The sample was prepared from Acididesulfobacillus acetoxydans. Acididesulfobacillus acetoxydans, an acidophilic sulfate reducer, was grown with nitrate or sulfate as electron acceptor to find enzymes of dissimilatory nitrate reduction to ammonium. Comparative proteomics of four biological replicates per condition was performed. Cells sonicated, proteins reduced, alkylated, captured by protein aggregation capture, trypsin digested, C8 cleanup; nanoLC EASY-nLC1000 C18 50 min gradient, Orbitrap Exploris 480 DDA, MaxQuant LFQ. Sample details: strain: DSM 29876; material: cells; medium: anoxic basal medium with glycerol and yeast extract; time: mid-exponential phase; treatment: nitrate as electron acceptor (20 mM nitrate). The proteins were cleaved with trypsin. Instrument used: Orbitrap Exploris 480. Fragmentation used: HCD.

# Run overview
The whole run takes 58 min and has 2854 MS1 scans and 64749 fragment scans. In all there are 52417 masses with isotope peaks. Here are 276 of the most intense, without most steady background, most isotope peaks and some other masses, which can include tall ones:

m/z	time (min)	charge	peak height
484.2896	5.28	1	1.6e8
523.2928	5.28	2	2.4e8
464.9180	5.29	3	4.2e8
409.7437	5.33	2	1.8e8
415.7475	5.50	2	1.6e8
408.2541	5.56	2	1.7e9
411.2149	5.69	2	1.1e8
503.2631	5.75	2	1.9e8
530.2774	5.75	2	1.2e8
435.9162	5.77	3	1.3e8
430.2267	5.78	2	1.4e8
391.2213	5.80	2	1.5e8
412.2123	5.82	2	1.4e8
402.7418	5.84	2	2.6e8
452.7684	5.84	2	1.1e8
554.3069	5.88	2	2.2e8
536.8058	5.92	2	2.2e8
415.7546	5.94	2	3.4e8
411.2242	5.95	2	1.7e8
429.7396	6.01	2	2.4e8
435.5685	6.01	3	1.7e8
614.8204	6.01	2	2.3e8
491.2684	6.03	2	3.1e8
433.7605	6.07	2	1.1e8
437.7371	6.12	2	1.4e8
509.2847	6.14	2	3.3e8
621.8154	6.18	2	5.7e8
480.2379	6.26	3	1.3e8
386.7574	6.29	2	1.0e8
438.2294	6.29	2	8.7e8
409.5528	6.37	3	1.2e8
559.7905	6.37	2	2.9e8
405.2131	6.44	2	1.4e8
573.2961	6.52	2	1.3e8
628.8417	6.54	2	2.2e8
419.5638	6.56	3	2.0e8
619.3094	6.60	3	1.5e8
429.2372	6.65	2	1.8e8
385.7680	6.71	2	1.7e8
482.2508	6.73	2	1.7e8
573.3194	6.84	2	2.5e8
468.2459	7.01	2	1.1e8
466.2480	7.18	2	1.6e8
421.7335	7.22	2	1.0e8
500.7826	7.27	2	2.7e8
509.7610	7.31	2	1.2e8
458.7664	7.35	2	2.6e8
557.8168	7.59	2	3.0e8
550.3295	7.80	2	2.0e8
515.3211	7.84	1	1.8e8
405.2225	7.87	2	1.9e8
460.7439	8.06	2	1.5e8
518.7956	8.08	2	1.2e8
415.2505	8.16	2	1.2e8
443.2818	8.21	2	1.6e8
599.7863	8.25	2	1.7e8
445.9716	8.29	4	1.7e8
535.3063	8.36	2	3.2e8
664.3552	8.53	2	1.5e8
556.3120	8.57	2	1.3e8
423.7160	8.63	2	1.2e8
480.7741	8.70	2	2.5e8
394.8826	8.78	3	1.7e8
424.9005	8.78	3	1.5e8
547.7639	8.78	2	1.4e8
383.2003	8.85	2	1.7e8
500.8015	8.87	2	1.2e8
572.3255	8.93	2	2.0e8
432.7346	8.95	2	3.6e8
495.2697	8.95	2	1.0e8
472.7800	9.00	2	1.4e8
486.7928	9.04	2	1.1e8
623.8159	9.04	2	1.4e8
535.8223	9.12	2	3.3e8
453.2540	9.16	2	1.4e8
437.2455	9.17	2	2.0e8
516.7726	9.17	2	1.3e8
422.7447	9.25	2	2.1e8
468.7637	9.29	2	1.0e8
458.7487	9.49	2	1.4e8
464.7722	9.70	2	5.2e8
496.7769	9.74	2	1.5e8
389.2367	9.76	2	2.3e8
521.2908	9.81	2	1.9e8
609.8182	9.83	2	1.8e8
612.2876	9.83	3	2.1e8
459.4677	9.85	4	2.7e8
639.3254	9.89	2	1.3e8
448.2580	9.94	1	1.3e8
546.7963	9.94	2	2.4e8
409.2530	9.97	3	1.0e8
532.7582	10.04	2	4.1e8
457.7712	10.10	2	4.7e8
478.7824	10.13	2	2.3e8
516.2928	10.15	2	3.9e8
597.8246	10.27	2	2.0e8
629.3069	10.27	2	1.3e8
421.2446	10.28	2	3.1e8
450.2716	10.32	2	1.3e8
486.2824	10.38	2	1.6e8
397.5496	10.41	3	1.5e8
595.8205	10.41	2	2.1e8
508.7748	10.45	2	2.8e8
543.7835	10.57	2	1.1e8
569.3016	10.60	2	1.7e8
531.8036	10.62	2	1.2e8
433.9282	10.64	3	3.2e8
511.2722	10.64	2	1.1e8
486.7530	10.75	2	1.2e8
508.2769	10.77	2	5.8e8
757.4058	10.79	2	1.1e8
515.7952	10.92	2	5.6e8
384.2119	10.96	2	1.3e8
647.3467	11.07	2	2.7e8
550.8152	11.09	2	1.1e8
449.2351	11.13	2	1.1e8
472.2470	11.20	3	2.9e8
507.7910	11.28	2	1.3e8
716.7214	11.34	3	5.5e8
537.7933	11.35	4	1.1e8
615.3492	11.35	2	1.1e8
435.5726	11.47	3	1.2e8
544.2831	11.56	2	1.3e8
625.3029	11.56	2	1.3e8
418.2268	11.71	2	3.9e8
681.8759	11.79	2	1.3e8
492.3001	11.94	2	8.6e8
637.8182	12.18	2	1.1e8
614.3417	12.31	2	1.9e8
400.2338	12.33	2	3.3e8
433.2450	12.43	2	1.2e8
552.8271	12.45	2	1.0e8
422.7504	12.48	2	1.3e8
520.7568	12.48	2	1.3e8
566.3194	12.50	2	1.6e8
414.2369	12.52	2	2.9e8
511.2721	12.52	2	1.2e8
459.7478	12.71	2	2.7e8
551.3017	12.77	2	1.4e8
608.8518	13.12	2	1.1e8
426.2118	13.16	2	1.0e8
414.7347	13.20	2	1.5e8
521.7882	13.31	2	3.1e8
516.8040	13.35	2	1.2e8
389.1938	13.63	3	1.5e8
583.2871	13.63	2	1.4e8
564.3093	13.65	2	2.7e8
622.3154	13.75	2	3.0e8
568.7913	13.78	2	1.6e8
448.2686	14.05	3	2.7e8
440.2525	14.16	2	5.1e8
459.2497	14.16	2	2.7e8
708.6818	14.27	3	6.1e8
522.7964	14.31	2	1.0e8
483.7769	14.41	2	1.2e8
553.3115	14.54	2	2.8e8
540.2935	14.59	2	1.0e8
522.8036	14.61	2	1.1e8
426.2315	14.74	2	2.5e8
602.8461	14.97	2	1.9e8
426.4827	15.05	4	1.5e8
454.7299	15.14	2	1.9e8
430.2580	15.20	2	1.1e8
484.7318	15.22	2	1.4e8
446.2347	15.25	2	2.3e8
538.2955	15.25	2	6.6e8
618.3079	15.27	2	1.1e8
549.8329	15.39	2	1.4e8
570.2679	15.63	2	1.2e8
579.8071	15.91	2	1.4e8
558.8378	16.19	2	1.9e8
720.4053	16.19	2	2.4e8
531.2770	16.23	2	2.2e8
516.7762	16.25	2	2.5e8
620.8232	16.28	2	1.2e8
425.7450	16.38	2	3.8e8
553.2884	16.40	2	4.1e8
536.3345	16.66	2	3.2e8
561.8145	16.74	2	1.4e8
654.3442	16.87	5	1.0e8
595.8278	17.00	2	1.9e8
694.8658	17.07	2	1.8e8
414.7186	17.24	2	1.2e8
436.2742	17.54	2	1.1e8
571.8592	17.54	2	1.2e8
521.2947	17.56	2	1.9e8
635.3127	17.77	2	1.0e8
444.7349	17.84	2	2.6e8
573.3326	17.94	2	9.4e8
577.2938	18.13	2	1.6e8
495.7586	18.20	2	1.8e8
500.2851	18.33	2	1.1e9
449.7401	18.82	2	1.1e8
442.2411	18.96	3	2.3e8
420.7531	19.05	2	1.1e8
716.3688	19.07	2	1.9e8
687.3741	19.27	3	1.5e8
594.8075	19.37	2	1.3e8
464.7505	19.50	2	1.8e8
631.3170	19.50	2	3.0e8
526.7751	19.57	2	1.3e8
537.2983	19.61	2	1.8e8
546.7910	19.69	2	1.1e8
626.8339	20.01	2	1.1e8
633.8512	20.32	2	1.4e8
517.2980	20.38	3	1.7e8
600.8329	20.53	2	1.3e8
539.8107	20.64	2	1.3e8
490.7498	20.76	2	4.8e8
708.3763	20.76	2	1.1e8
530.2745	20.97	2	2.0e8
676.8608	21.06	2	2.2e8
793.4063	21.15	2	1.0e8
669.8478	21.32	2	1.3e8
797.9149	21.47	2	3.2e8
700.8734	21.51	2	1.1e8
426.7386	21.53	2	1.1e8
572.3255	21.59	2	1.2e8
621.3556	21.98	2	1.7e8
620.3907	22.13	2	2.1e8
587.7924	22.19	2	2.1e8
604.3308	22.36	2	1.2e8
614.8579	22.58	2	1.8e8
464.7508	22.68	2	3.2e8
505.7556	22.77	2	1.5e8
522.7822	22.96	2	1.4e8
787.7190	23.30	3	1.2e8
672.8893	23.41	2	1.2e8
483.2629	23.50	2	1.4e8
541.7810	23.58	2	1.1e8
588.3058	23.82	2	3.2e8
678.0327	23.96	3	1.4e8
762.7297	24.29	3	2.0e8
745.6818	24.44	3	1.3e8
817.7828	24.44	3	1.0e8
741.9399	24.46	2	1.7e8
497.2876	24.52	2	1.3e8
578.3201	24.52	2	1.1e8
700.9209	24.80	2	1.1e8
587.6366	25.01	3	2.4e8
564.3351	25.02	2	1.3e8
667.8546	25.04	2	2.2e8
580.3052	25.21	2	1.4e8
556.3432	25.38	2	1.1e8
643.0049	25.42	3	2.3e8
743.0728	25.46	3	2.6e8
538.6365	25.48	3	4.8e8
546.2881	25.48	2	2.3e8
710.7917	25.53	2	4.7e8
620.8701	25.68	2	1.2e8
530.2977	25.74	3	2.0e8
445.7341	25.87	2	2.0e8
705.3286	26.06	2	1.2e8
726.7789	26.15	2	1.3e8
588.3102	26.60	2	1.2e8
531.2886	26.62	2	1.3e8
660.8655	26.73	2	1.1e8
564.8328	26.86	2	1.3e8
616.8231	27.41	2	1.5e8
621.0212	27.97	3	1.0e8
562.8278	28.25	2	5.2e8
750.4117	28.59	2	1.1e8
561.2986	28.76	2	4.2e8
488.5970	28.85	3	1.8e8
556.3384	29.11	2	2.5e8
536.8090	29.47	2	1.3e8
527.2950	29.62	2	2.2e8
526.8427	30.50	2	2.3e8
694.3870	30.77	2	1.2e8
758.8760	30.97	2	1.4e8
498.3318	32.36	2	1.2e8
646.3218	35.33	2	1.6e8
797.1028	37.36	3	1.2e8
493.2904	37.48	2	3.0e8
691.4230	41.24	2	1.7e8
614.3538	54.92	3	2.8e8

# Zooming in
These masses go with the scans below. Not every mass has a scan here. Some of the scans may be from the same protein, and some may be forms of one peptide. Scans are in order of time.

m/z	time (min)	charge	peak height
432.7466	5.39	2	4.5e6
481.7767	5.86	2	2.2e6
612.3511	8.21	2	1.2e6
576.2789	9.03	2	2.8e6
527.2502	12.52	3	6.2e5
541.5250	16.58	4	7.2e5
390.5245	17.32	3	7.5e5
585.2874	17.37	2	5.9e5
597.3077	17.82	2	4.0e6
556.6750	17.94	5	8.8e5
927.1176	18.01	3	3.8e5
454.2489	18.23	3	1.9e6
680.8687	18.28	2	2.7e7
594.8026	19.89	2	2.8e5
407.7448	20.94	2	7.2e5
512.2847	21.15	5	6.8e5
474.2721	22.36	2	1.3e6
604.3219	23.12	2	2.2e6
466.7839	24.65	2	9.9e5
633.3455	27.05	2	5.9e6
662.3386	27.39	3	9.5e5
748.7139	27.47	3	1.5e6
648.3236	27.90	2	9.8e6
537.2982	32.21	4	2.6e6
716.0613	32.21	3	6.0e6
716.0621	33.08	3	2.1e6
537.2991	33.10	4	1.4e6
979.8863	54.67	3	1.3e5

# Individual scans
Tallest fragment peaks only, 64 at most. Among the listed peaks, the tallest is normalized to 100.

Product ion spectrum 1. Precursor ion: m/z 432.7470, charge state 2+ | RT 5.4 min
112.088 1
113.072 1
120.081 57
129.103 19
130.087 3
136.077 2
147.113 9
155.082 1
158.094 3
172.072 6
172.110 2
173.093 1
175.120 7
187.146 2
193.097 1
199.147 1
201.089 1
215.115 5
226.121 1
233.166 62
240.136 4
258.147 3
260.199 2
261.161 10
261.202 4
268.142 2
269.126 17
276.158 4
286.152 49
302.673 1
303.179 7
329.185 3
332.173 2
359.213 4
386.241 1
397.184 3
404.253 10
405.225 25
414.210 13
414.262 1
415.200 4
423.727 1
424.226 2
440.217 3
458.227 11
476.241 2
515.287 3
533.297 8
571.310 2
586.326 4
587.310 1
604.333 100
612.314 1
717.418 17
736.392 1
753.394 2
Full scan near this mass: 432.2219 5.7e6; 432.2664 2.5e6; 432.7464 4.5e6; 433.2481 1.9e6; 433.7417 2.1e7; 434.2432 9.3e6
Peaks accounted for: y(1) +K at 147.113, y(2) +E at 276.158, y(3) +K at 404.253, y(4) +E at 533.297, y(5) +A at 604.333, y(5)^2 at 302.673, y(6) +I at 717.418, y(6)^2 at 359.213, b(2) +FI at 261.161, y(1)-H2O at 129.103, y(1)-NH3 at 130.087, y(2)-H2O at 258.147, y(3)-H2O at 386.241, y(4)-H2O at 515.287, y(5)-H2O at 586.326, y(5)-NH3 at 587.310, a(2) at 233.166, AE-CO internal at 173.093, AE internal at 201.089, AEK internal at 329.185, AEKE internal at 458.227, immonium F at 120.081
Sequence: FIAEKEK (0.99)

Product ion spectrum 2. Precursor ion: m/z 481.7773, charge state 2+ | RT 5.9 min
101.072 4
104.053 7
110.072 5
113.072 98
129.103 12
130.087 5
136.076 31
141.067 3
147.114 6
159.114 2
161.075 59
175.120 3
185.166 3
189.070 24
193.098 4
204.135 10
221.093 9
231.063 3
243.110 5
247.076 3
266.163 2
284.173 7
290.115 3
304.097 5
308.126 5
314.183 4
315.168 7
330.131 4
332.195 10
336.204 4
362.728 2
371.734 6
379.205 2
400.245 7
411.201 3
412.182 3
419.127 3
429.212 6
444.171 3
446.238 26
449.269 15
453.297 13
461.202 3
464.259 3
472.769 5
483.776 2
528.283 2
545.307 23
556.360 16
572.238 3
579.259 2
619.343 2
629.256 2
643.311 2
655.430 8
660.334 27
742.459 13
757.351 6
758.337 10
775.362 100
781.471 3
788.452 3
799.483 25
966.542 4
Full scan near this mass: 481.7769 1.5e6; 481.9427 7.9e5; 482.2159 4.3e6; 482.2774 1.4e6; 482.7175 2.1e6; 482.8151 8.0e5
Peaks accounted for: y(1) +K at 147.114, y(5) at 556.360, y(6) +V at 655.430, y(7) +S at 742.459, y(7)^2 at 371.734, y(8) +G at 799.483, y(8)^2 at 400.245, b(2) +YG at 221.093, b(3) +S at 308.126, y(1)-H2O at 129.103, y(1)-NH3 at 130.087, y(7)-H2O^2 at 362.728, y(8)-H2O at 781.471, b(3)-H2O at 290.115, a(2) at 193.098, p-H2O^2 at 472.769, immonium Y at 136.076
Sequence: YGSVGRPVK (0.99)
Likely co-fragmented peptide: GMDDVNQGK, charge 2, m/z 482.22; its peaks: b(2) at 189.070, y(2) at 204.135, b(3) at 304.097, y(3) at 332.195, b(4) at 419.127, y(4) at 446.238, y(5) at 545.307, y(6) at 660.334, y(7) at 775.362

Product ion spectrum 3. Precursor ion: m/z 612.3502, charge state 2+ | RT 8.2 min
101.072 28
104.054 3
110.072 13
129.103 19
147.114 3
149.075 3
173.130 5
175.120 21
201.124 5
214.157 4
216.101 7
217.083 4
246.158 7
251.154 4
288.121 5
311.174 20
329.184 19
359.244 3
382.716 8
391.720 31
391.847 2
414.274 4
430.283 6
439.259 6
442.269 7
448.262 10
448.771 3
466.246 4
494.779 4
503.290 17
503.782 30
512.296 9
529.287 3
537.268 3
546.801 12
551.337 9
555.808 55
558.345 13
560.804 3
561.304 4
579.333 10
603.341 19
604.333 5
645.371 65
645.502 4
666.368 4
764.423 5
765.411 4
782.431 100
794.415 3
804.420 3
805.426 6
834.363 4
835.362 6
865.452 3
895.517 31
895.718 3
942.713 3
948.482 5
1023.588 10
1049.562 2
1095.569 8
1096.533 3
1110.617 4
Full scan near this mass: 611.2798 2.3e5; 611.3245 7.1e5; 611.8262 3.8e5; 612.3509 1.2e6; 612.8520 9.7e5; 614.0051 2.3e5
Peaks accounted for: y(1) +R at 175.120, y(2) +A at 246.158, y(3) +I at 359.244, y(4) +A at 430.283, y(5) +Q at 558.345, y(6) +S at 645.371, y(7) +H at 782.431, y(7)^2 at 391.720, y(8) +I at 895.517, y(8)^2 at 448.262, y(9) +Q at 1023.588, y(9)^2 at 512.296, y(10) +S at 1110.617, y(10)^2 at 555.808, b(2) +IS at 201.124, b(3) +Q at 329.184, b(4) +I at 442.269, b(5) +H at 579.333, b(6) +S at 666.368, b(7) +Q at 794.415, b(8) +A at 865.452, y(7)-H2O at 764.423, y(7)-NH3 at 765.411, y(7)-H2O^2 at 382.716, y(8)-H2O^2 at 439.259, y(9)-H2O^2 at 503.290, y(9)-NH3^2 at 503.782, y(10)-H2O^2 at 546.801, b(3)-H2O at 311.174, a(2) at 173.130, a(4) at 414.274, a(5) at 551.337, p-H2O^2 at 603.341, SQ internal at 216.101, IH internal at 251.154, SQIH internal at 466.246, immonium Q at 101.072, immonium H at 110.072
Sequence: ISQIHSQAIAR (0.99)

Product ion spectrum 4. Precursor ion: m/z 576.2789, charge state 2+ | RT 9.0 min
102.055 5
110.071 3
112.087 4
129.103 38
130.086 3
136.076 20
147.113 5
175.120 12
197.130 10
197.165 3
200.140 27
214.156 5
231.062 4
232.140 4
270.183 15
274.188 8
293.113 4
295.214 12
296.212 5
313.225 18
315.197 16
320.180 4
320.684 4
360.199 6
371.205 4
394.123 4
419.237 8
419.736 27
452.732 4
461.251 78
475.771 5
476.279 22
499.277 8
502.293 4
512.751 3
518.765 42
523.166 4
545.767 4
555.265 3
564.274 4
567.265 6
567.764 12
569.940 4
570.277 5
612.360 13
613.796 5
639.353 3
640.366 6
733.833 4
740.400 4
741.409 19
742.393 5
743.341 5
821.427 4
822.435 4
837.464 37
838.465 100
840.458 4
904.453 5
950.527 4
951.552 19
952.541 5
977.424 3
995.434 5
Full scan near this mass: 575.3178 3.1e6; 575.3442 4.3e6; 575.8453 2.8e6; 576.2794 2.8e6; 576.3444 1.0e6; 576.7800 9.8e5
Peaks accounted for: y(1) +R at 175.120, y(2) +G at 232.140, y(3) +Q at 360.199, y(5)^2 +LR at 315.197, y(7)^2 +YE at 461.251, y(8)^2 +D at 518.765, b(2) +DD at 231.062, b(3) +Y at 394.123, b(4) +E at 523.166, b(8) at 977.424, y(4)-NH3 at 499.277, y(5)-NH3 at 612.360, y(6)-NH3 at 741.409, y(6)-NH3^2 at 371.205, y(7)-NH3 at 904.453, y(7)-NH3^2 at 452.732, p-H2O^2 at 567.265, p-NH3^2 at 567.764, immonium E at 102.055, immonium R-NH3 at 112.087, immonium Y at 136.076
Sequence: DDYELRQGR (0.99)
Likely co-fragmented peptide: AKLPTHVEVR, charge 2, m/z 575.34; its peaks: b(2) at 200.140, y(2) at 274.188, b(3) at 313.225, y(5) at 639.353, y(6) at 740.400, y(7) at 837.464

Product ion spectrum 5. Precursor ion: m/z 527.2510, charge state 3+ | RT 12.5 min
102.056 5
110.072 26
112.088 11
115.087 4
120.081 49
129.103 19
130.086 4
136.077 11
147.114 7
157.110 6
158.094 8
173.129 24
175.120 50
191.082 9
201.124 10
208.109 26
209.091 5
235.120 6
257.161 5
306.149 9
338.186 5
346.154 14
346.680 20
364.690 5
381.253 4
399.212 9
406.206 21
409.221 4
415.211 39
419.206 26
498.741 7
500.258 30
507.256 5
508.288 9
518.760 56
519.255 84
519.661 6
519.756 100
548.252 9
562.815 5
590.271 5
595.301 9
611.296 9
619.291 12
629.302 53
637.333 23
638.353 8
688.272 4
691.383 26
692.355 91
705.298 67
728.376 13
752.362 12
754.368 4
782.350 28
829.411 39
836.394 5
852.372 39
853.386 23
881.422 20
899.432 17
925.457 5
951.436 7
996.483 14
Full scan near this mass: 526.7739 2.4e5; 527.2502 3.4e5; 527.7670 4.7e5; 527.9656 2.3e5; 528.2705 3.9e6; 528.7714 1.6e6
Peaks accounted for: y(1) +R at 175.120, y(3) +SH at 399.212, y(4) +T at 500.258, y(5) +E at 629.302, y(6) +V at 728.376, y(6)^2 at 364.690, b(3) +RFD at 419.206, b(5) +NG at 590.271, b(6) +D at 705.298, b(7) +F at 852.372, b(8) +V at 951.436, y(1)-H2O at 157.110, y(1)-NH3 at 158.094, y(5)-H2O at 611.296, y(5)-H2O^2 at 306.149, b(6)-NH3 at 688.272, immonium E at 102.056, immonium H at 110.072, immonium R-NH3 at 112.088, immonium F at 120.081
Sequence: RFDNGDFVETSHR (0.99)

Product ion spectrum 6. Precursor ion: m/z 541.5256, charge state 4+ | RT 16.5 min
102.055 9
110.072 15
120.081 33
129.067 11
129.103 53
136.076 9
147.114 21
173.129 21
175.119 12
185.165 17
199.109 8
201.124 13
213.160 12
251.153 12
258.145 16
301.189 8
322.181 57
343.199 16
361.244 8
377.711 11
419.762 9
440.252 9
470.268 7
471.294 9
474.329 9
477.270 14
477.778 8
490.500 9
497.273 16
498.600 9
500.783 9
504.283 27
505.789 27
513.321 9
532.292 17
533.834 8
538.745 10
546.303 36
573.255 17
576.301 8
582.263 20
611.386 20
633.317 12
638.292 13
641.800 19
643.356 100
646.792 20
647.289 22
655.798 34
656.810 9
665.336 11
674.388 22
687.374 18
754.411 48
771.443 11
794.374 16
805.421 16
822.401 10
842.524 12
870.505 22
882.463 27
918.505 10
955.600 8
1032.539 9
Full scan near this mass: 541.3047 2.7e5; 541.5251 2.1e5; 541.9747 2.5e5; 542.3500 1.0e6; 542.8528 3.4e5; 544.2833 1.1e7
Peaks accounted for: y(1) +R at 175.119, y(5) at 546.303, y(6) +P at 643.356, y(6)^2 at 322.181, y(9)^2 +FPL at 500.783, y(17)^4 at 490.500, b(5) at 633.317, b(9)^2 at 538.745, b(10)^2 +S at 582.263, b(11)^2 +F at 655.798, b(10)-H2O^2 at 573.255, b(11)-H2O^2 at 646.792, b(11)-NH3^2 at 647.289, immonium E at 102.055, immonium H at 110.072, immonium F at 120.081, immonium Y at 136.076
Sequence: FGHYKEGQESFPLPGKEGR (0.90)

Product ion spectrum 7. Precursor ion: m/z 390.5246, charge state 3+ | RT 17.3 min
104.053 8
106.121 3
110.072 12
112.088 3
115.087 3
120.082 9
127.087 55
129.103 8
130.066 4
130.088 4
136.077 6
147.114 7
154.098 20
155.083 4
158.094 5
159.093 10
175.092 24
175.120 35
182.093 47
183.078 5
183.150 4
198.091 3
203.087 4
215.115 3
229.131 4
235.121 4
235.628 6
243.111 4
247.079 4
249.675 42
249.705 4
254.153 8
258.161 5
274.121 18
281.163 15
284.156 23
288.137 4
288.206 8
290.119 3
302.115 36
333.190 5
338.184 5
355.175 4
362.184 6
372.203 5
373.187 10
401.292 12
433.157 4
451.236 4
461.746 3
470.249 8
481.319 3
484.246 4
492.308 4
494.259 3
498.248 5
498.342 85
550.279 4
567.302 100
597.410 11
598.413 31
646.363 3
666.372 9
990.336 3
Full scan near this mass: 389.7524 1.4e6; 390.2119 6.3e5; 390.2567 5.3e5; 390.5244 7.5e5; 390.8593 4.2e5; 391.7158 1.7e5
Peaks accounted for: y(1) +R at 175.120, y(3) +SA at 333.190, y(4) +H at 470.249, y(4)^2 at 235.628, y(5) +P at 567.302, y(5)^2 at 284.156, y(6) +V at 666.372, y(8)^2 +DW at 484.246, b(2) +AM at 203.087, y(1)-NH3 at 158.094, y(2)-NH3 at 229.131, y(5)-NH3 at 550.279, a(2) at 175.092, a(3) at 290.119, MDW internal at 433.157, immonium M at 104.053, immonium H at 110.072, immonium R-NH3 at 112.088, immonium W at 159.093
Sequence: AMDWVPHSAR (0.99)

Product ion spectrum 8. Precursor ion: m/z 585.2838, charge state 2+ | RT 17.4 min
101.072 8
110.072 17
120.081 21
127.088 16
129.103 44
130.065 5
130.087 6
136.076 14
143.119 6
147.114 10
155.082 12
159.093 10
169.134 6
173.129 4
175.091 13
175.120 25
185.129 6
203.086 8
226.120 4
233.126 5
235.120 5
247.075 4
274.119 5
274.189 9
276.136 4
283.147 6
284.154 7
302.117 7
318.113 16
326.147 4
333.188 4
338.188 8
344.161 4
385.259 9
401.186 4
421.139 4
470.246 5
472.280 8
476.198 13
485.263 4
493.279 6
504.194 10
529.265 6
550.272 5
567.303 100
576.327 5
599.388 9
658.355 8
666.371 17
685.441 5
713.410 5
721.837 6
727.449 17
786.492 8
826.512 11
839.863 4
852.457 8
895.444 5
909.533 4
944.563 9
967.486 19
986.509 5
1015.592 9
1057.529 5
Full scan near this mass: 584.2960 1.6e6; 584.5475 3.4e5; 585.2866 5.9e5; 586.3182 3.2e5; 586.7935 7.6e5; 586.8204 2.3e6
Same neutral mass as scan 7, in a different charge state and at about the same time. Recurring here: scan 7's b(2), y(1), y(3), y(4), y(5), y(5)^2 and y(6).
Peaks accounted for: y(1) +R at 175.120, y(3) +SA at 333.188, y(4) +H at 470.246, y(5) +P at 567.303, y(5)^2 at 284.154, y(6) +V at 666.371, y(7) +W at 852.457, y(8) +D at 967.486, b(2) +AM at 203.086, b(3) +D at 318.113, b(4) +W at 504.194, y(5)-NH3 at 550.272, a(2) at 175.091, a(4) at 476.198, PH internal at 235.120, MD internal at 247.075, DW-CO internal at 274.119, DW internal at 302.117, DWV internal at 401.186, immonium H at 110.072, immonium W at 159.093
Sequence: AMDWVPHSAR (0.99)

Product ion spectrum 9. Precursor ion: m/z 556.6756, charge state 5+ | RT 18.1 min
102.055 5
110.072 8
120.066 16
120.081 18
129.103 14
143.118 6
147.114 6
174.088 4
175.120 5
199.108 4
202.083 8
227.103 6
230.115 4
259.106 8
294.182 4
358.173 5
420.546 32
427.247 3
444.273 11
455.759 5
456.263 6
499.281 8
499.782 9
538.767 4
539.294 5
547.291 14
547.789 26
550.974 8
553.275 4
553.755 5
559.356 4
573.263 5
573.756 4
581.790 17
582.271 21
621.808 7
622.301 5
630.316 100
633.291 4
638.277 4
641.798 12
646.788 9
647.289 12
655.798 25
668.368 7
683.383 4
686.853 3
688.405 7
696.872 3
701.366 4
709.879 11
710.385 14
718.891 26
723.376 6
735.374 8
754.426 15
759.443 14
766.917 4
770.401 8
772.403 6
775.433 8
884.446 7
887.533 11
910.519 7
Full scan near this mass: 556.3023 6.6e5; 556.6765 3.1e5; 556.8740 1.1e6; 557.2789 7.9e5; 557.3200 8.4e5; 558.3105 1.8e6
Compared with scan 6, the neutral mass is about 616.27 Da heavier. Shared peaks include that scan's b(10)^2, b(11)^2 and y(1). Moved by the same mass, divided by the ion's charge: that scan's y(6)^2 to 630.316 (y(11)^2 here).
Peaks accounted for: y(1) +R at 175.120, y(9)^2 at 553.275, y(10)^2 +G at 581.790, y(11)^2 +P at 630.316, y(11)^3 at 420.546, y(12)^2 +L at 686.853, y(13)^2 +P at 735.374, b(10)^2 at 582.271, b(11)^2 +F at 655.798, y(11)-NH3^2 at 621.808, b(10)-H2O^2 at 573.263, b(10)-NH3^2 at 573.756, b(11)-H2O^2 at 646.788, b(11)-NH3^2 at 647.289, immonium E at 102.055, immonium H at 110.072, immonium F at 120.081
Sequence: FGHYKEGQESFPLPGKEGREEMAR (0.90)

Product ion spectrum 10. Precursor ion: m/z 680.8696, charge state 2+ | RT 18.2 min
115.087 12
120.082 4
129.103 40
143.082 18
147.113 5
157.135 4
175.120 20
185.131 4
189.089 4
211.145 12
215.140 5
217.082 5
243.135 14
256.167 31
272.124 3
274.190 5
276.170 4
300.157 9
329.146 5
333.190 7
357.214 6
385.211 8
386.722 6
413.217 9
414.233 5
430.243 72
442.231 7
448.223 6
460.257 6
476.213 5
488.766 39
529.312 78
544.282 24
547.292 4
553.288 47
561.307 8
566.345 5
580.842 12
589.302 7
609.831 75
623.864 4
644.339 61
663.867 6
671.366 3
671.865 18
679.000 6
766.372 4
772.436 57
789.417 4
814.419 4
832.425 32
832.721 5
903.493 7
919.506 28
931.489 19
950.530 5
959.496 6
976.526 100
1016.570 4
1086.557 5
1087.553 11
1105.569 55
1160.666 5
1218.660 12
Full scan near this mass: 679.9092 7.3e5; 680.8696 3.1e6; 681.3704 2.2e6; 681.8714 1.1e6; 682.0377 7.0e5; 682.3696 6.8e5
Peaks accounted for: y(1) +R at 175.120, y(2) +T at 276.170, y(3) +G at 333.190, y(4) +P at 430.243, y(5) +V at 529.312, y(6) +D at 644.339, y(7) +K at 772.436, y(7)^2 at 386.722, y(8) +F at 919.506, y(8)^2 at 460.257, y(9) +G at 976.526, y(9)^2 at 488.766, y(10) +E at 1105.569, y(10)^2 at 553.288, y(11) +L at 1218.660, y(11)^2 at 609.831, b(2) +AA at 143.082, b(3) +L at 256.167, b(4) +E at 385.211, b(5) +G at 442.231, b(6) +F at 589.302, b(8) +KD at 832.425, b(9) +V at 931.489, y(4)-NH3 at 413.217, y(9)-NH3 at 959.496, y(10)-H2O at 1087.553, y(10)-H2O^2 at 544.282, b(8)-H2O at 814.419, a(2) at 115.087, a(4) at 357.214, a(6) at 561.307, a(9) at 903.493, p-H2O^2 at 671.865, AL-CO internal at 157.135, AL internal at 185.131, LE-CO internal at 215.140, LE internal at 243.135, LEG internal at 300.157, GFKD internal at 448.223, immonium F at 120.082
Sequence: AALEGFKDVPGTR (0.99)

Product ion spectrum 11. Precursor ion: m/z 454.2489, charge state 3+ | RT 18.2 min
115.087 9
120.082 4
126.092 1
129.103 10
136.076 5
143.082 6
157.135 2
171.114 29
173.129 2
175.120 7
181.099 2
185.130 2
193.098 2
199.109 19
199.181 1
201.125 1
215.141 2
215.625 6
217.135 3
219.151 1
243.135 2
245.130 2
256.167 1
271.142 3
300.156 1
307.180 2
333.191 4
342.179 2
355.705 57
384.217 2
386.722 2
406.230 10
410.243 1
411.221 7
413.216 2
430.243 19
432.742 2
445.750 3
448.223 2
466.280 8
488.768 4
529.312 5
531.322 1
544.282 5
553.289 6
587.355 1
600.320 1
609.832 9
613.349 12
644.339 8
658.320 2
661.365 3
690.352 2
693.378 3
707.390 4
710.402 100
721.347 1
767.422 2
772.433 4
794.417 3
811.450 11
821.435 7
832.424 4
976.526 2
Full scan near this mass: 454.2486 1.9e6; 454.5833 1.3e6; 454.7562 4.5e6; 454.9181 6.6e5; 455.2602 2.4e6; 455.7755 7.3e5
The same neutral mass as scan 10, in a different charge state and at about the same time. Shared peaks include scan 10's y(5), y(6), y(7), y(7)^2, y(9), y(9)^2, y(10)^2 and y(11)^2.
Peaks accounted for: y(1) +R at 175.120, y(3) +GT at 333.191, y(4) +P at 430.243, y(4)^2 at 215.625, y(5) +V at 529.312, y(6) +D at 644.339, y(7) +K at 772.433, y(7)^2 at 386.722, y(9) +GF at 976.526, y(9)^2 at 488.768, y(10)^2 +E at 553.289, y(11)^2 +L at 609.832, b(2) +AA at 143.082, b(3) +L at 256.167, b(8) at 832.424, y(4)-NH3 at 413.216, y(10)-H2O^2 at 544.282, a(2) at 115.087, LEG internal at 300.156, GFKD internal at 448.223, immonium F at 120.082
Sequence: AALEGFKDVPGTR (0.99)

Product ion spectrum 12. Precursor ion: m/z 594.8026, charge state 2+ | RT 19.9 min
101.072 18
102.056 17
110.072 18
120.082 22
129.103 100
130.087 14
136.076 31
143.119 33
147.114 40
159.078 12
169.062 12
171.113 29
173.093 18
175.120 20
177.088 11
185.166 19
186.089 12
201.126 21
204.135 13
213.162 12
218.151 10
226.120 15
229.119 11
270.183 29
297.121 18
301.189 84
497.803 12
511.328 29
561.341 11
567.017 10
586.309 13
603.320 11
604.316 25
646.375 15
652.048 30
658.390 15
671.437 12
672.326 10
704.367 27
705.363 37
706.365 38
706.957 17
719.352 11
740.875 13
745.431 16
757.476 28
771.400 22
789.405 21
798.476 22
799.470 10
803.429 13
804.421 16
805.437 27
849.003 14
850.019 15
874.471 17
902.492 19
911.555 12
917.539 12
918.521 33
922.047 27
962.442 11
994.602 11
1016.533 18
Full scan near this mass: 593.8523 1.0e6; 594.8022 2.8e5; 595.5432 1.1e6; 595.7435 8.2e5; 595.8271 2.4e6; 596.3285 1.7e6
Peaks accounted for: y(1) +K at 147.114, y(2) +G at 204.135, y(3) +P at 301.189, y(5) +PL at 511.328, y(6) +F at 658.390, y(7) +S at 745.431, y(8) +E at 874.471, y(1)-H2O at 129.103, y(1)-NH3 at 130.087, b(2)-H2O at 169.062, b(3)-H2O at 297.121, a(1) at 102.056, a(2) at 159.078, immonium Q at 101.072, immonium F at 120.082
Sequence: EGQESFPLPGK (0.99)

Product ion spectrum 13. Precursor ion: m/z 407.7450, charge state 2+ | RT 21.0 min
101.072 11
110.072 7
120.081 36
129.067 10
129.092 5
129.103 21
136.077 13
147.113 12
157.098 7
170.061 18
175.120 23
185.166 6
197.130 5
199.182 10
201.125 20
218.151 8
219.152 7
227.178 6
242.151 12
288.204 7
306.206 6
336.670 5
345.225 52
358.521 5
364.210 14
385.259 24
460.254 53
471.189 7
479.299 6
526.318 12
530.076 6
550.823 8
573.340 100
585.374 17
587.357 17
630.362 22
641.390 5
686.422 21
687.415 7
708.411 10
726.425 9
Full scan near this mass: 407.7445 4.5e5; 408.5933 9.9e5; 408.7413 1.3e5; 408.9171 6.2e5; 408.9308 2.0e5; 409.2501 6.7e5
Peaks accounted for: y(1) +R at 175.120, y(2) +L at 288.204, y(3) +G at 345.225, y(4) +D at 460.254, y(5) +L at 573.340, y(6) +I at 686.422, b(2) +GA at 129.067, b(3) +I at 242.151, a(2) at 101.072, IL-CO internal at 199.182, IL internal at 227.178
Sequence: GAILDGLR (0.99)

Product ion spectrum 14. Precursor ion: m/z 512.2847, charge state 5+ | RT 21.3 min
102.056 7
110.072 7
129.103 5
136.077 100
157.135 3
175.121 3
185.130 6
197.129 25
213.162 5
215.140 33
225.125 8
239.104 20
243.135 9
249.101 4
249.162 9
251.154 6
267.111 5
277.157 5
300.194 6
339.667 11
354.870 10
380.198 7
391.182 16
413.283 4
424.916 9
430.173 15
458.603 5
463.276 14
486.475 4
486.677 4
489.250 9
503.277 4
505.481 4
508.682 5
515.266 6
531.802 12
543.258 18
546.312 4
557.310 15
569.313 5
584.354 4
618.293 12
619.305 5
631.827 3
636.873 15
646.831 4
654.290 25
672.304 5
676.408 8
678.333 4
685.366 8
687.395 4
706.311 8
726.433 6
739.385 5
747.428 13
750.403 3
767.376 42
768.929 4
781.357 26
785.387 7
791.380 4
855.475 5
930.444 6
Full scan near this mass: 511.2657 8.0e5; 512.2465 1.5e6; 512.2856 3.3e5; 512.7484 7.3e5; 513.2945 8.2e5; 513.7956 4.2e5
Peaks accounted for: y(1) +R at 175.121, y(9)^2 at 463.276, y(10)^2 +H at 531.802, y(10)^3 at 354.870, y(12)^2 +PL at 636.873, y(12)^3 at 424.916, y(13)^2 +T at 687.395, y(13)^3 at 458.603, y(14)^2 +Y at 768.929, y(22)^5 at 486.475, b(2) +EH at 267.111, b(2)-H2O at 249.101, b(7)-H2O at 791.380, a(1) at 102.056, p-H2O^5 at 508.682, SIV internal at 300.194, immonium H at 110.072, immonium Y at 136.077, y(22)^5 M+1 at 486.677
Sequence: EHGRELSIVYTPLHGAGNVPVRR (0.90)

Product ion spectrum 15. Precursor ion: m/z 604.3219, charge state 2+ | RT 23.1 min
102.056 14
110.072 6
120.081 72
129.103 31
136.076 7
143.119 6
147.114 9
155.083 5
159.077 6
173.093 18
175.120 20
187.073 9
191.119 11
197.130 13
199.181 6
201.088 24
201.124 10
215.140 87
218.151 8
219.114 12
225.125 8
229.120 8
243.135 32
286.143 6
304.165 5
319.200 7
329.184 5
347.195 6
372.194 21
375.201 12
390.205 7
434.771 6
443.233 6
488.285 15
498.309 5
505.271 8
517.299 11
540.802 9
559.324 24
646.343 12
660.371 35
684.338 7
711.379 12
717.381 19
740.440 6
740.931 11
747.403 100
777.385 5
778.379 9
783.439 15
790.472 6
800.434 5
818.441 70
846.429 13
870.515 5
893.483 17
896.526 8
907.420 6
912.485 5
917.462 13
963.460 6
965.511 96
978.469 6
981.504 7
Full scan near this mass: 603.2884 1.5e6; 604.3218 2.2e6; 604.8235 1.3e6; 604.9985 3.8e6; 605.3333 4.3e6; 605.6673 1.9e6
Peaks accounted for: y(1) +R at 175.120, y(2) +E at 304.165, y(3) +A at 375.201, y(4) +L at 488.285, y(5) +A at 559.324, y(6) +T at 660.371, y(7) +S at 747.403, y(8) +A at 818.441, y(9) +F at 965.511, b(2) +EI at 243.135, b(3) +F at 390.205, y(8)-H2O at 800.434, b(2)-H2O at 225.125, b(3)-H2O at 372.194, b(4)-H2O at 443.233, a(1) at 102.056, a(2) at 215.140, TA-H2O internal at 155.083, AS internal at 159.077, TA internal at 173.093, FA-CO internal at 191.119, AE internal at 201.088, FA internal at 219.114, immonium F at 120.081
Sequence: EIFASTALAER (0.99)
Likely co-fragmented peptide: ADVLKAQGLAEAEAVEAK, charge 3, m/z 605.00; its peaks: y(1) at 147.114, b(2) at 187.073, y(2) at 218.151, b(3) at 286.143, y(3) at 347.195, y(5) at 517.299, y(6) at 646.343, y(7) at 717.381, b(8) at 783.439, y(8) at 846.429, b(9) at 896.526, y(9) at 917.462

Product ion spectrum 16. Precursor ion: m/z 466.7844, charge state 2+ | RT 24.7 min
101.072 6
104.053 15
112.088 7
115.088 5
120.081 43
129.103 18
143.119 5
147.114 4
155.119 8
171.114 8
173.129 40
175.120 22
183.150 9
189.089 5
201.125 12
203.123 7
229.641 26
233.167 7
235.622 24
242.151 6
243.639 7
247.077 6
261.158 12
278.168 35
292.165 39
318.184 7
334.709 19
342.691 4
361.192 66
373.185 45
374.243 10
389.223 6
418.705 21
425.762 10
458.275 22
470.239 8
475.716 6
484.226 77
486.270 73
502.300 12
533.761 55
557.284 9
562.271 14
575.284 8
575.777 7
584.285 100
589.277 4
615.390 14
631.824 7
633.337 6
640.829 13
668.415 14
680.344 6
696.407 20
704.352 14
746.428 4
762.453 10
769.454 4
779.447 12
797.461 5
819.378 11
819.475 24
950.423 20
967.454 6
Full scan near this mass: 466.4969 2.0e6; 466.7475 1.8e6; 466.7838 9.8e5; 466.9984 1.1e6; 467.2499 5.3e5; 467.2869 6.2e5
Peaks accounted for: y(1) +K at 147.114, y(2) +N at 261.158, y(3) +I at 374.243, y(4) +Q at 502.300, y(5) +I at 615.390, y(6) +F at 762.453, y(7) +G at 819.475, b(2) +LG at 171.114, b(3) +F at 318.184, y(1)-H2O at 129.103, a(2) at 143.119, p-NH3^2 at 458.275, immonium Q at 101.072, immonium F at 120.081
Sequence: LGFIQINK (0.90)
Likely co-fragmented peptide: SERIPLTVMDFNRER, charge 4, m/z 466.50; its peaks: y(1) at 175.120, b(3) at 373.185, b(4) at 486.270, b(6) at 696.407, b(7) at 797.461, y(7) at 967.454

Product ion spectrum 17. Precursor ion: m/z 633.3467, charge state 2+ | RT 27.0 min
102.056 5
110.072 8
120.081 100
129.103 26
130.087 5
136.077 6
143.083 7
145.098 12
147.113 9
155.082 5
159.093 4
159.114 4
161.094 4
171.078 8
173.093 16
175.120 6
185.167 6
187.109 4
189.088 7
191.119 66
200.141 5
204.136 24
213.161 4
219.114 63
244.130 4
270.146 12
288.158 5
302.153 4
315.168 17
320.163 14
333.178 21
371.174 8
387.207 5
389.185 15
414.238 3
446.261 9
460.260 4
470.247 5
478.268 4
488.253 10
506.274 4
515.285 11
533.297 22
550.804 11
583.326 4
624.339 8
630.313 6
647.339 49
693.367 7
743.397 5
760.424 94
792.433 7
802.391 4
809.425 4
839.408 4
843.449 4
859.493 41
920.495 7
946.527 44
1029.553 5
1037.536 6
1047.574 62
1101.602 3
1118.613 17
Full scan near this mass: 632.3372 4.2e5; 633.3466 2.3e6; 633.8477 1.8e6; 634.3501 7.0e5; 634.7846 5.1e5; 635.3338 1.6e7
Peaks accounted for: y(1) +K at 147.113, y(2) +G at 204.136, y(3) +E at 333.178, y(4) +I at 446.261, y(5) +S at 533.297, y(6) +N at 647.339, y(7) +L at 760.424, y(8) +V at 859.493, y(9) +S at 946.527, y(10) +T at 1047.574, y(11) +A at 1118.613, b(2) +FA at 219.114, b(3) +T at 320.163, y(1)-H2O at 129.103, y(1)-NH3 at 130.087, y(2)-NH3 at 187.109, y(3)-H2O at 315.168, y(5)-H2O at 515.285, y(6)-NH3 at 630.313, y(7)-NH3 at 743.397, y(11)-H2O^2 at 550.804, b(3)-H2O at 302.153, b(4)-H2O at 389.185, b(5)-H2O at 488.253, a(2) at 191.119, p-H2O^2 at 624.339, AT-CO internal at 145.098, AT-H2O internal at 155.082, TS-CO internal at 161.094, TS-H2O internal at 171.078, AT internal at 173.093, VL-CO internal at 185.167, TS internal at 189.088, VL internal at 213.161, TSV-H2O internal at 270.146, TSV internal at 288.158, SVLN internal at 414.238, immonium E at 102.056, immonium F at 120.081
Sequence: FATSVLNSIEGK (0.99)

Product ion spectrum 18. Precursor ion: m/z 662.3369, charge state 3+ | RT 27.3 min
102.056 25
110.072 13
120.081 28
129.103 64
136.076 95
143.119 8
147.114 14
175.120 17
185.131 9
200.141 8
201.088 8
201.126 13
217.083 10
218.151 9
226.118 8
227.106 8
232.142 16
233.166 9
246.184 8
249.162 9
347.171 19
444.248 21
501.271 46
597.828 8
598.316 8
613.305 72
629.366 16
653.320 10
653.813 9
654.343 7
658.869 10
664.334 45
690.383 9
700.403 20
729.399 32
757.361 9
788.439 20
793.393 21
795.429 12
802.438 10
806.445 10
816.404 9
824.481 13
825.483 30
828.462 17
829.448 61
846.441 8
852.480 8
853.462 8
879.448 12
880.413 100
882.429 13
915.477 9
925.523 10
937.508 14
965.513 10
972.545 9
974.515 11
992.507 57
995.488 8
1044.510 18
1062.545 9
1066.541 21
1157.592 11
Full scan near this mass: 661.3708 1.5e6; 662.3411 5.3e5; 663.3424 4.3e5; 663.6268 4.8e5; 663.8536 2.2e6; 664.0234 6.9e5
Peaks accounted for: y(1) +K at 147.114, y(2) +A at 218.151, y(4) +PE at 444.248, y(5) +G at 501.271, y(6) +Y at 664.334, y(8) +SE at 880.413, b(6) at 629.366, b(7) +A at 700.403, b(8) +E at 829.448, b(9) +Y at 992.507, y(1)-H2O at 129.103, y(2)-H2O at 200.141, y(2)-NH3 at 201.126, immonium E at 102.056, immonium Y at 136.076
Sequence: KTTQGLAEYISEYGPEAK (0.99)

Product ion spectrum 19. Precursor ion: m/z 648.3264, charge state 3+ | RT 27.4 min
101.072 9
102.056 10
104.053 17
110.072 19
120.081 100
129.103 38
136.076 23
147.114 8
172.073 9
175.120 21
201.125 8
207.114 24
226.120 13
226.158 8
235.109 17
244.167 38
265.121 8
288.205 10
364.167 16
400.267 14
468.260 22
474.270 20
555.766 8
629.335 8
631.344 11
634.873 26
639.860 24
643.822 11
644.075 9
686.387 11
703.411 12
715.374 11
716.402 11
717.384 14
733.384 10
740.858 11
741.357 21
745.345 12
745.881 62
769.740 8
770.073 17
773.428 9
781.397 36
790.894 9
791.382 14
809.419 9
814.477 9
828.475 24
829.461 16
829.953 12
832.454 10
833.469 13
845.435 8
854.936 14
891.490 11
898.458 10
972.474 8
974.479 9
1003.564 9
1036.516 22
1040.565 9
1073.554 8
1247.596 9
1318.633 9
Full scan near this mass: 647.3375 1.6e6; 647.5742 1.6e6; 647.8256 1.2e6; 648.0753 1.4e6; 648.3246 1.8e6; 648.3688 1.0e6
Peaks accounted for: y(1) +K at 147.114, y(2) +P at 244.167, y(7) at 715.374, y(10) +MAR at 1073.554, y(15)^2 at 745.881, y(16)^2 +A at 781.397, y(17)^2 +F at 854.936, y(18)^2 +S at 898.458, b(2) +FS at 235.109, y(1)-H2O at 129.103, y(2)-H2O at 226.158, b(3)-H2O at 364.167, a(2) at 207.114, GGG internal at 172.073, immonium E at 102.056, immonium M at 104.053, immonium F at 120.081
Sequence: FSFAGGGFVMARPSGTEPK (0.90)

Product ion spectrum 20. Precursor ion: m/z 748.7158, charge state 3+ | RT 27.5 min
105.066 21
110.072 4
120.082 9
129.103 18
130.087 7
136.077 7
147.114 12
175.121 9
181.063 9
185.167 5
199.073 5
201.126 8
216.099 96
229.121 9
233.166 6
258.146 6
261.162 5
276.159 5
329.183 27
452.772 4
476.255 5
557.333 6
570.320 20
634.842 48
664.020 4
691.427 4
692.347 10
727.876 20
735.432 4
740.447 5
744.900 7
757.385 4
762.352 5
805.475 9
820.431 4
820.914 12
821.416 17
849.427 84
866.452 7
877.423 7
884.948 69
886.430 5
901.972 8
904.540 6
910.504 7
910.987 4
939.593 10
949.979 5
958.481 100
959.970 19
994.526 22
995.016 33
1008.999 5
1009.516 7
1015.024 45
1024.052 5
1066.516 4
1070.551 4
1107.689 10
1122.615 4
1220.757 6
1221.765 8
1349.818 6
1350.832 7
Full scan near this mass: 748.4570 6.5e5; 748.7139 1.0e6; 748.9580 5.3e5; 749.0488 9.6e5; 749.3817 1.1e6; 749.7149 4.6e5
Peaks accounted for: y(1) +R at 175.121, y(9)^2 at 570.320, y(10)^2 +E at 634.842, y(12)^2 +AD at 727.876, y(13)^2 +W at 820.914, y(14)^2 +G at 849.427, y(15)^2 +A at 884.948, y(16)^2 +F at 958.481, y(17)^2 +I at 1015.024, b(2) +SQ at 216.099, b(3) +I at 329.183, b(4) +F at 476.255, y(9)-NH3 at 1122.615, y(18)-NH3^2 at 1070.551, b(2)-NH3 at 199.073, EV-CO internal at 201.126, EV internal at 229.121, IF-CO internal at 233.166, IF internal at 261.162, immonium F at 120.082, y(13)^2 M+1 at 821.416
Sequence: SQIFAGWADEPEVRNQIQR (0.99)

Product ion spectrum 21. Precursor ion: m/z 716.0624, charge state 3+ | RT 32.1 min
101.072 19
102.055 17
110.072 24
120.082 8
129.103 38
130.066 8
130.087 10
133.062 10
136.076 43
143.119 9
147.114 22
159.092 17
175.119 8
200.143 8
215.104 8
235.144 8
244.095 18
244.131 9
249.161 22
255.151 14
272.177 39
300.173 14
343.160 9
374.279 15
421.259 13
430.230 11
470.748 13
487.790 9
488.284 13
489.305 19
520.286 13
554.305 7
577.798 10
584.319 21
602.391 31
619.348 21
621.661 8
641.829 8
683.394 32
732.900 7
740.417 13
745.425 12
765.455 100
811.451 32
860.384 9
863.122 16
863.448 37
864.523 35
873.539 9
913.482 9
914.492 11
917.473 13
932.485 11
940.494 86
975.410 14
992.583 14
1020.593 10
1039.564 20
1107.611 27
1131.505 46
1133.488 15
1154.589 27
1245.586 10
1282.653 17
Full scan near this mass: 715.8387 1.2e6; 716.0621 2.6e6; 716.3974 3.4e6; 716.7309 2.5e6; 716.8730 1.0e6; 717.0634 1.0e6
Peaks accounted for: y(1) +K at 147.114, y(3) +KV at 374.279, y(4) +D at 489.305, y(5) +L at 602.391, y(6) +Y at 765.455, y(7) +V at 864.523, y(8) +Q at 992.583, y(9) +D at 1107.611, y(9)^2 at 554.305, y(16)^3 at 621.661, b(4) at 421.259, b(5) +Y at 584.319, b(6) +V at 683.394, b(7) +G at 740.417, b(8) +A at 811.451, b(9) +E at 940.494, b(9)^2 at 470.748, b(10) +V at 1039.564, b(10)^2 at 520.286, b(11) +D at 1154.589, b(11)^2 at 577.798, b(12) +Q at 1282.653, b(12)^2 at 641.829, y(1)-H2O at 129.103, y(1)-NH3 at 130.087, y(8)-H2O^2 at 487.790, y(8)-NH3^2 at 488.284, a(2) at 143.119, VD internal at 215.104, DQ internal at 244.095, DK internal at 244.131, VDQ internal at 343.160, immonium Q at 101.072, immonium E at 102.055, immonium H at 110.072, immonium Y at 136.076
Sequence: GLLHYVGAEVDQVYLDKVK (0.99)

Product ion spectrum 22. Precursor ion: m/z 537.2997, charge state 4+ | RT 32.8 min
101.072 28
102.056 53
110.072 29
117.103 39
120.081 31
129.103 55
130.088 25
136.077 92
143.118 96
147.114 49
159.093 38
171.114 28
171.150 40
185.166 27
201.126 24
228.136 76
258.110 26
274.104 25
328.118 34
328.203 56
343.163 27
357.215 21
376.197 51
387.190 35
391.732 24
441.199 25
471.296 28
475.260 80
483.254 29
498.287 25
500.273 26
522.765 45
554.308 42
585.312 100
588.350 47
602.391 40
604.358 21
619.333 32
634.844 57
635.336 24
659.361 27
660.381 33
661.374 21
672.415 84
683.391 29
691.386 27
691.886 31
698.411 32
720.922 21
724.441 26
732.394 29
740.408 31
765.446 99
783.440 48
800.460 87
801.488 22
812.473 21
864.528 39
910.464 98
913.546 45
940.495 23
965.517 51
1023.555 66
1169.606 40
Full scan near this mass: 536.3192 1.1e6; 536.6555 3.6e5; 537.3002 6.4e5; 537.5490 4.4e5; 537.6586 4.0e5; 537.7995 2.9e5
Same neutral mass as scan 21, in a different charge state. The peaks in common include scan 21's b(6), b(7), b(9), y(1), y(5), y(6), y(7) and y(9)^2.
Peaks accounted for: y(1) +K at 147.114, y(5) at 602.391, y(6) +Y at 765.446, y(7) +V at 864.528, y(9)^2 +DQ at 554.308, y(13)^2 at 732.394, y(17)^3 at 659.361, b(2) +GL at 171.114, b(6) at 683.391, b(7) +G at 740.408, b(9) +AE at 940.495, y(1)-H2O at 129.103, y(1)-NH3 at 130.088, y(4)-H2O at 471.296, a(2) at 143.118, VGA internal at 228.136, GAE internal at 258.110, VDQ internal at 343.163, LDK internal at 357.215, immonium Q at 101.072, immonium E at 102.056, immonium H at 110.072, immonium Y at 136.077
Sequence: GLLHYVGAEVDQVYLDKVK (0.99)

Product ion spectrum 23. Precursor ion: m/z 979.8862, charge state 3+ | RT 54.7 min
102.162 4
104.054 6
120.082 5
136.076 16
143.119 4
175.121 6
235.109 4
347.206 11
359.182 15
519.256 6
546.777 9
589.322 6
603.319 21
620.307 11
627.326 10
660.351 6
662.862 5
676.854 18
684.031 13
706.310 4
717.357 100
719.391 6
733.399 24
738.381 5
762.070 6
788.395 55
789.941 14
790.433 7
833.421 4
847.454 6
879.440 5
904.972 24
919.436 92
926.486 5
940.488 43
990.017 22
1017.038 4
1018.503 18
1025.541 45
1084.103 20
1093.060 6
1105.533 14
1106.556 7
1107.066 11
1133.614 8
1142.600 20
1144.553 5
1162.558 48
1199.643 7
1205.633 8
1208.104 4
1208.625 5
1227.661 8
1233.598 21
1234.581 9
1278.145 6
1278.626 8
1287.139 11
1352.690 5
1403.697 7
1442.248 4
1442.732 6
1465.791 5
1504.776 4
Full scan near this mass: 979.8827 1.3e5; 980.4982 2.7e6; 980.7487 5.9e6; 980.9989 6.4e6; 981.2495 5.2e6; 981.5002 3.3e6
Peaks accounted for: y(1) +R at 175.121, y(20)^2 at 1084.103, y(21)^2 +V at 1133.614, y(23)^2 +GM at 1227.661, y(8)-NH3 at 926.486, immonium M at 104.054, immonium F at 120.082
Sequence: SVIALGMVPGGGLFVPFRVPDLPWSGLR (0.60)
Likely co-fragmented peptide: VAKEQGHEVNIFLLDDAVAYAMTGLAGSVMAPTGDTAR, charge 4, m/z 980.49; its peaks: y(3) at 347.206, y(5) at 519.256, y(7) at 717.357, y(8) at 788.395, y(9) at 919.436, y(10) at 1018.503, y(11) at 1105.533, y(12) at 1162.558, b(11) at 1205.633, b(12) at 1352.690, y(15) at 1403.697

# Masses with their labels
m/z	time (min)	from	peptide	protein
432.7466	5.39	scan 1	FIAEKEK	Phosphoglucomutase (A0A8S0X5N7)
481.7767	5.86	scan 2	YGSVGRPVK	HAMP domain protein (A0A8S0Y3L6)
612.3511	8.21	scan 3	ISQIHSQAIAR	DNA-directed RNA polymerase (A0A8S0XCY8)
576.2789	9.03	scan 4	DDYELRQGR	Phosphoglucomutase (A0A8S0X5N7)
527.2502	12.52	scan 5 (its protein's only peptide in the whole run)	RFDNGDFVETSHR	uxuA (rests on one peptide)
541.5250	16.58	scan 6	FGHYKEGQESFPLPGKEGR	Phosphoglucomutase (A0A8S0X5N7)
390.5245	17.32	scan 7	AMDWVPHSAR	DNA-directed RNA polymerase (A0A8S0XCY8)
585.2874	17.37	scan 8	AMDWVPHSAR	DNA-directed RNA polymerase (A0A8S0XCY8)
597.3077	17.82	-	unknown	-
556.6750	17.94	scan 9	FGHYKEGQESFPLPGKEGREEMAR	Phosphoglucomutase (A0A8S0X5N7)
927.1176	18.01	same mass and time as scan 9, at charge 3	FGHYKEGQESFPLPGKEGREEMAR	Phosphoglucomutase (A0A8S0X5N7)
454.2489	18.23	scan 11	AALEGFKDVPGTR	Threonine synthase (A0A8S0WN63)
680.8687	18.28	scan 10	AALEGFKDVPGTR	Threonine synthase (A0A8S0WN63)
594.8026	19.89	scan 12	EGQESFPLPGK	Phosphoglucomutase (A0A8S0X5N7)
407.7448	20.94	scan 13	GAILDGLR	DNA-directed RNA polymerase (A0A8S0XCY8)
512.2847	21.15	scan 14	EHGRELSIVYTPLHGAGNVPVRR	Phosphoglucomutase (A0A8S0X5N7)
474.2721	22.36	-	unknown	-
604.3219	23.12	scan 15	EIFASTALAER	Threonine synthase (A0A8S0WN63)
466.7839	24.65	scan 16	LGFIQINK	HEAT repeat protein (A0A8S0VX56)
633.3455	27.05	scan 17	FATSVLNSIEGK	Threonine synthase (A0A8S0WN63)
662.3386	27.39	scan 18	KTTQGLAEYISEYGPEAK	Phosphoglucomutase (A0A8S0X5N7)
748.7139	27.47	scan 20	SQIFAGWADEPEVRNQIQR	Threonine synthase (A0A8S0WN63)
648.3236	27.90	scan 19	FSFAGGGFVMARPSGTEPK	Phosphoglucomutase (A0A8S0X5N7)
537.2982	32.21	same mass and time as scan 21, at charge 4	GLLHYVGAEVDQVYLDKVK	Phosphoglucomutase (A0A8S0X5N7)
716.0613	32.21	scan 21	GLLHYVGAEVDQVYLDKVK	Phosphoglucomutase (A0A8S0X5N7)
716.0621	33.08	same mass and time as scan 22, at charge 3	GLLHYVGAEVDQVYLDKVK	Phosphoglucomutase (A0A8S0X5N7)
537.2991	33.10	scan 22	GLLHYVGAEVDQVYLDKVK	Phosphoglucomutase (A0A8S0X5N7)
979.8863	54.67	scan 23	SVIALGMVPGGGLFVPFRVPDLPWSGLR (uncertain)	Threonine synthase (A0A8S0WN63), if the peptide is right

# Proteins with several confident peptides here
- Scans 1, 4, 6, 9, 12, 14, 18, 19, 21 and 22: 9 peptides of Phosphoglucomutase (DEACI_2489, A0A8S0X5N7). These scans cover residues 65-82, 196-214, 225-247, 383-389, 453-476, 498-506 and 526-544 of its 586 residues.
- Scans 3, 7, 8 and 13: 3 peptides of DNA-directed RNA polymerase (DEACI_0248, A0A8S0XCY8). These scans cover residues 84-101 and 230-240 of its 255 residues.
- Scans 10, 11, 15, 17 and 20: 4 peptides of Threonine synthase (DEACI_1402, A0A8S0WN63). These scans cover residues 144-156, 200-210, 364-382 and 426-437 of its 491 residues. Scan 23 may belong here too.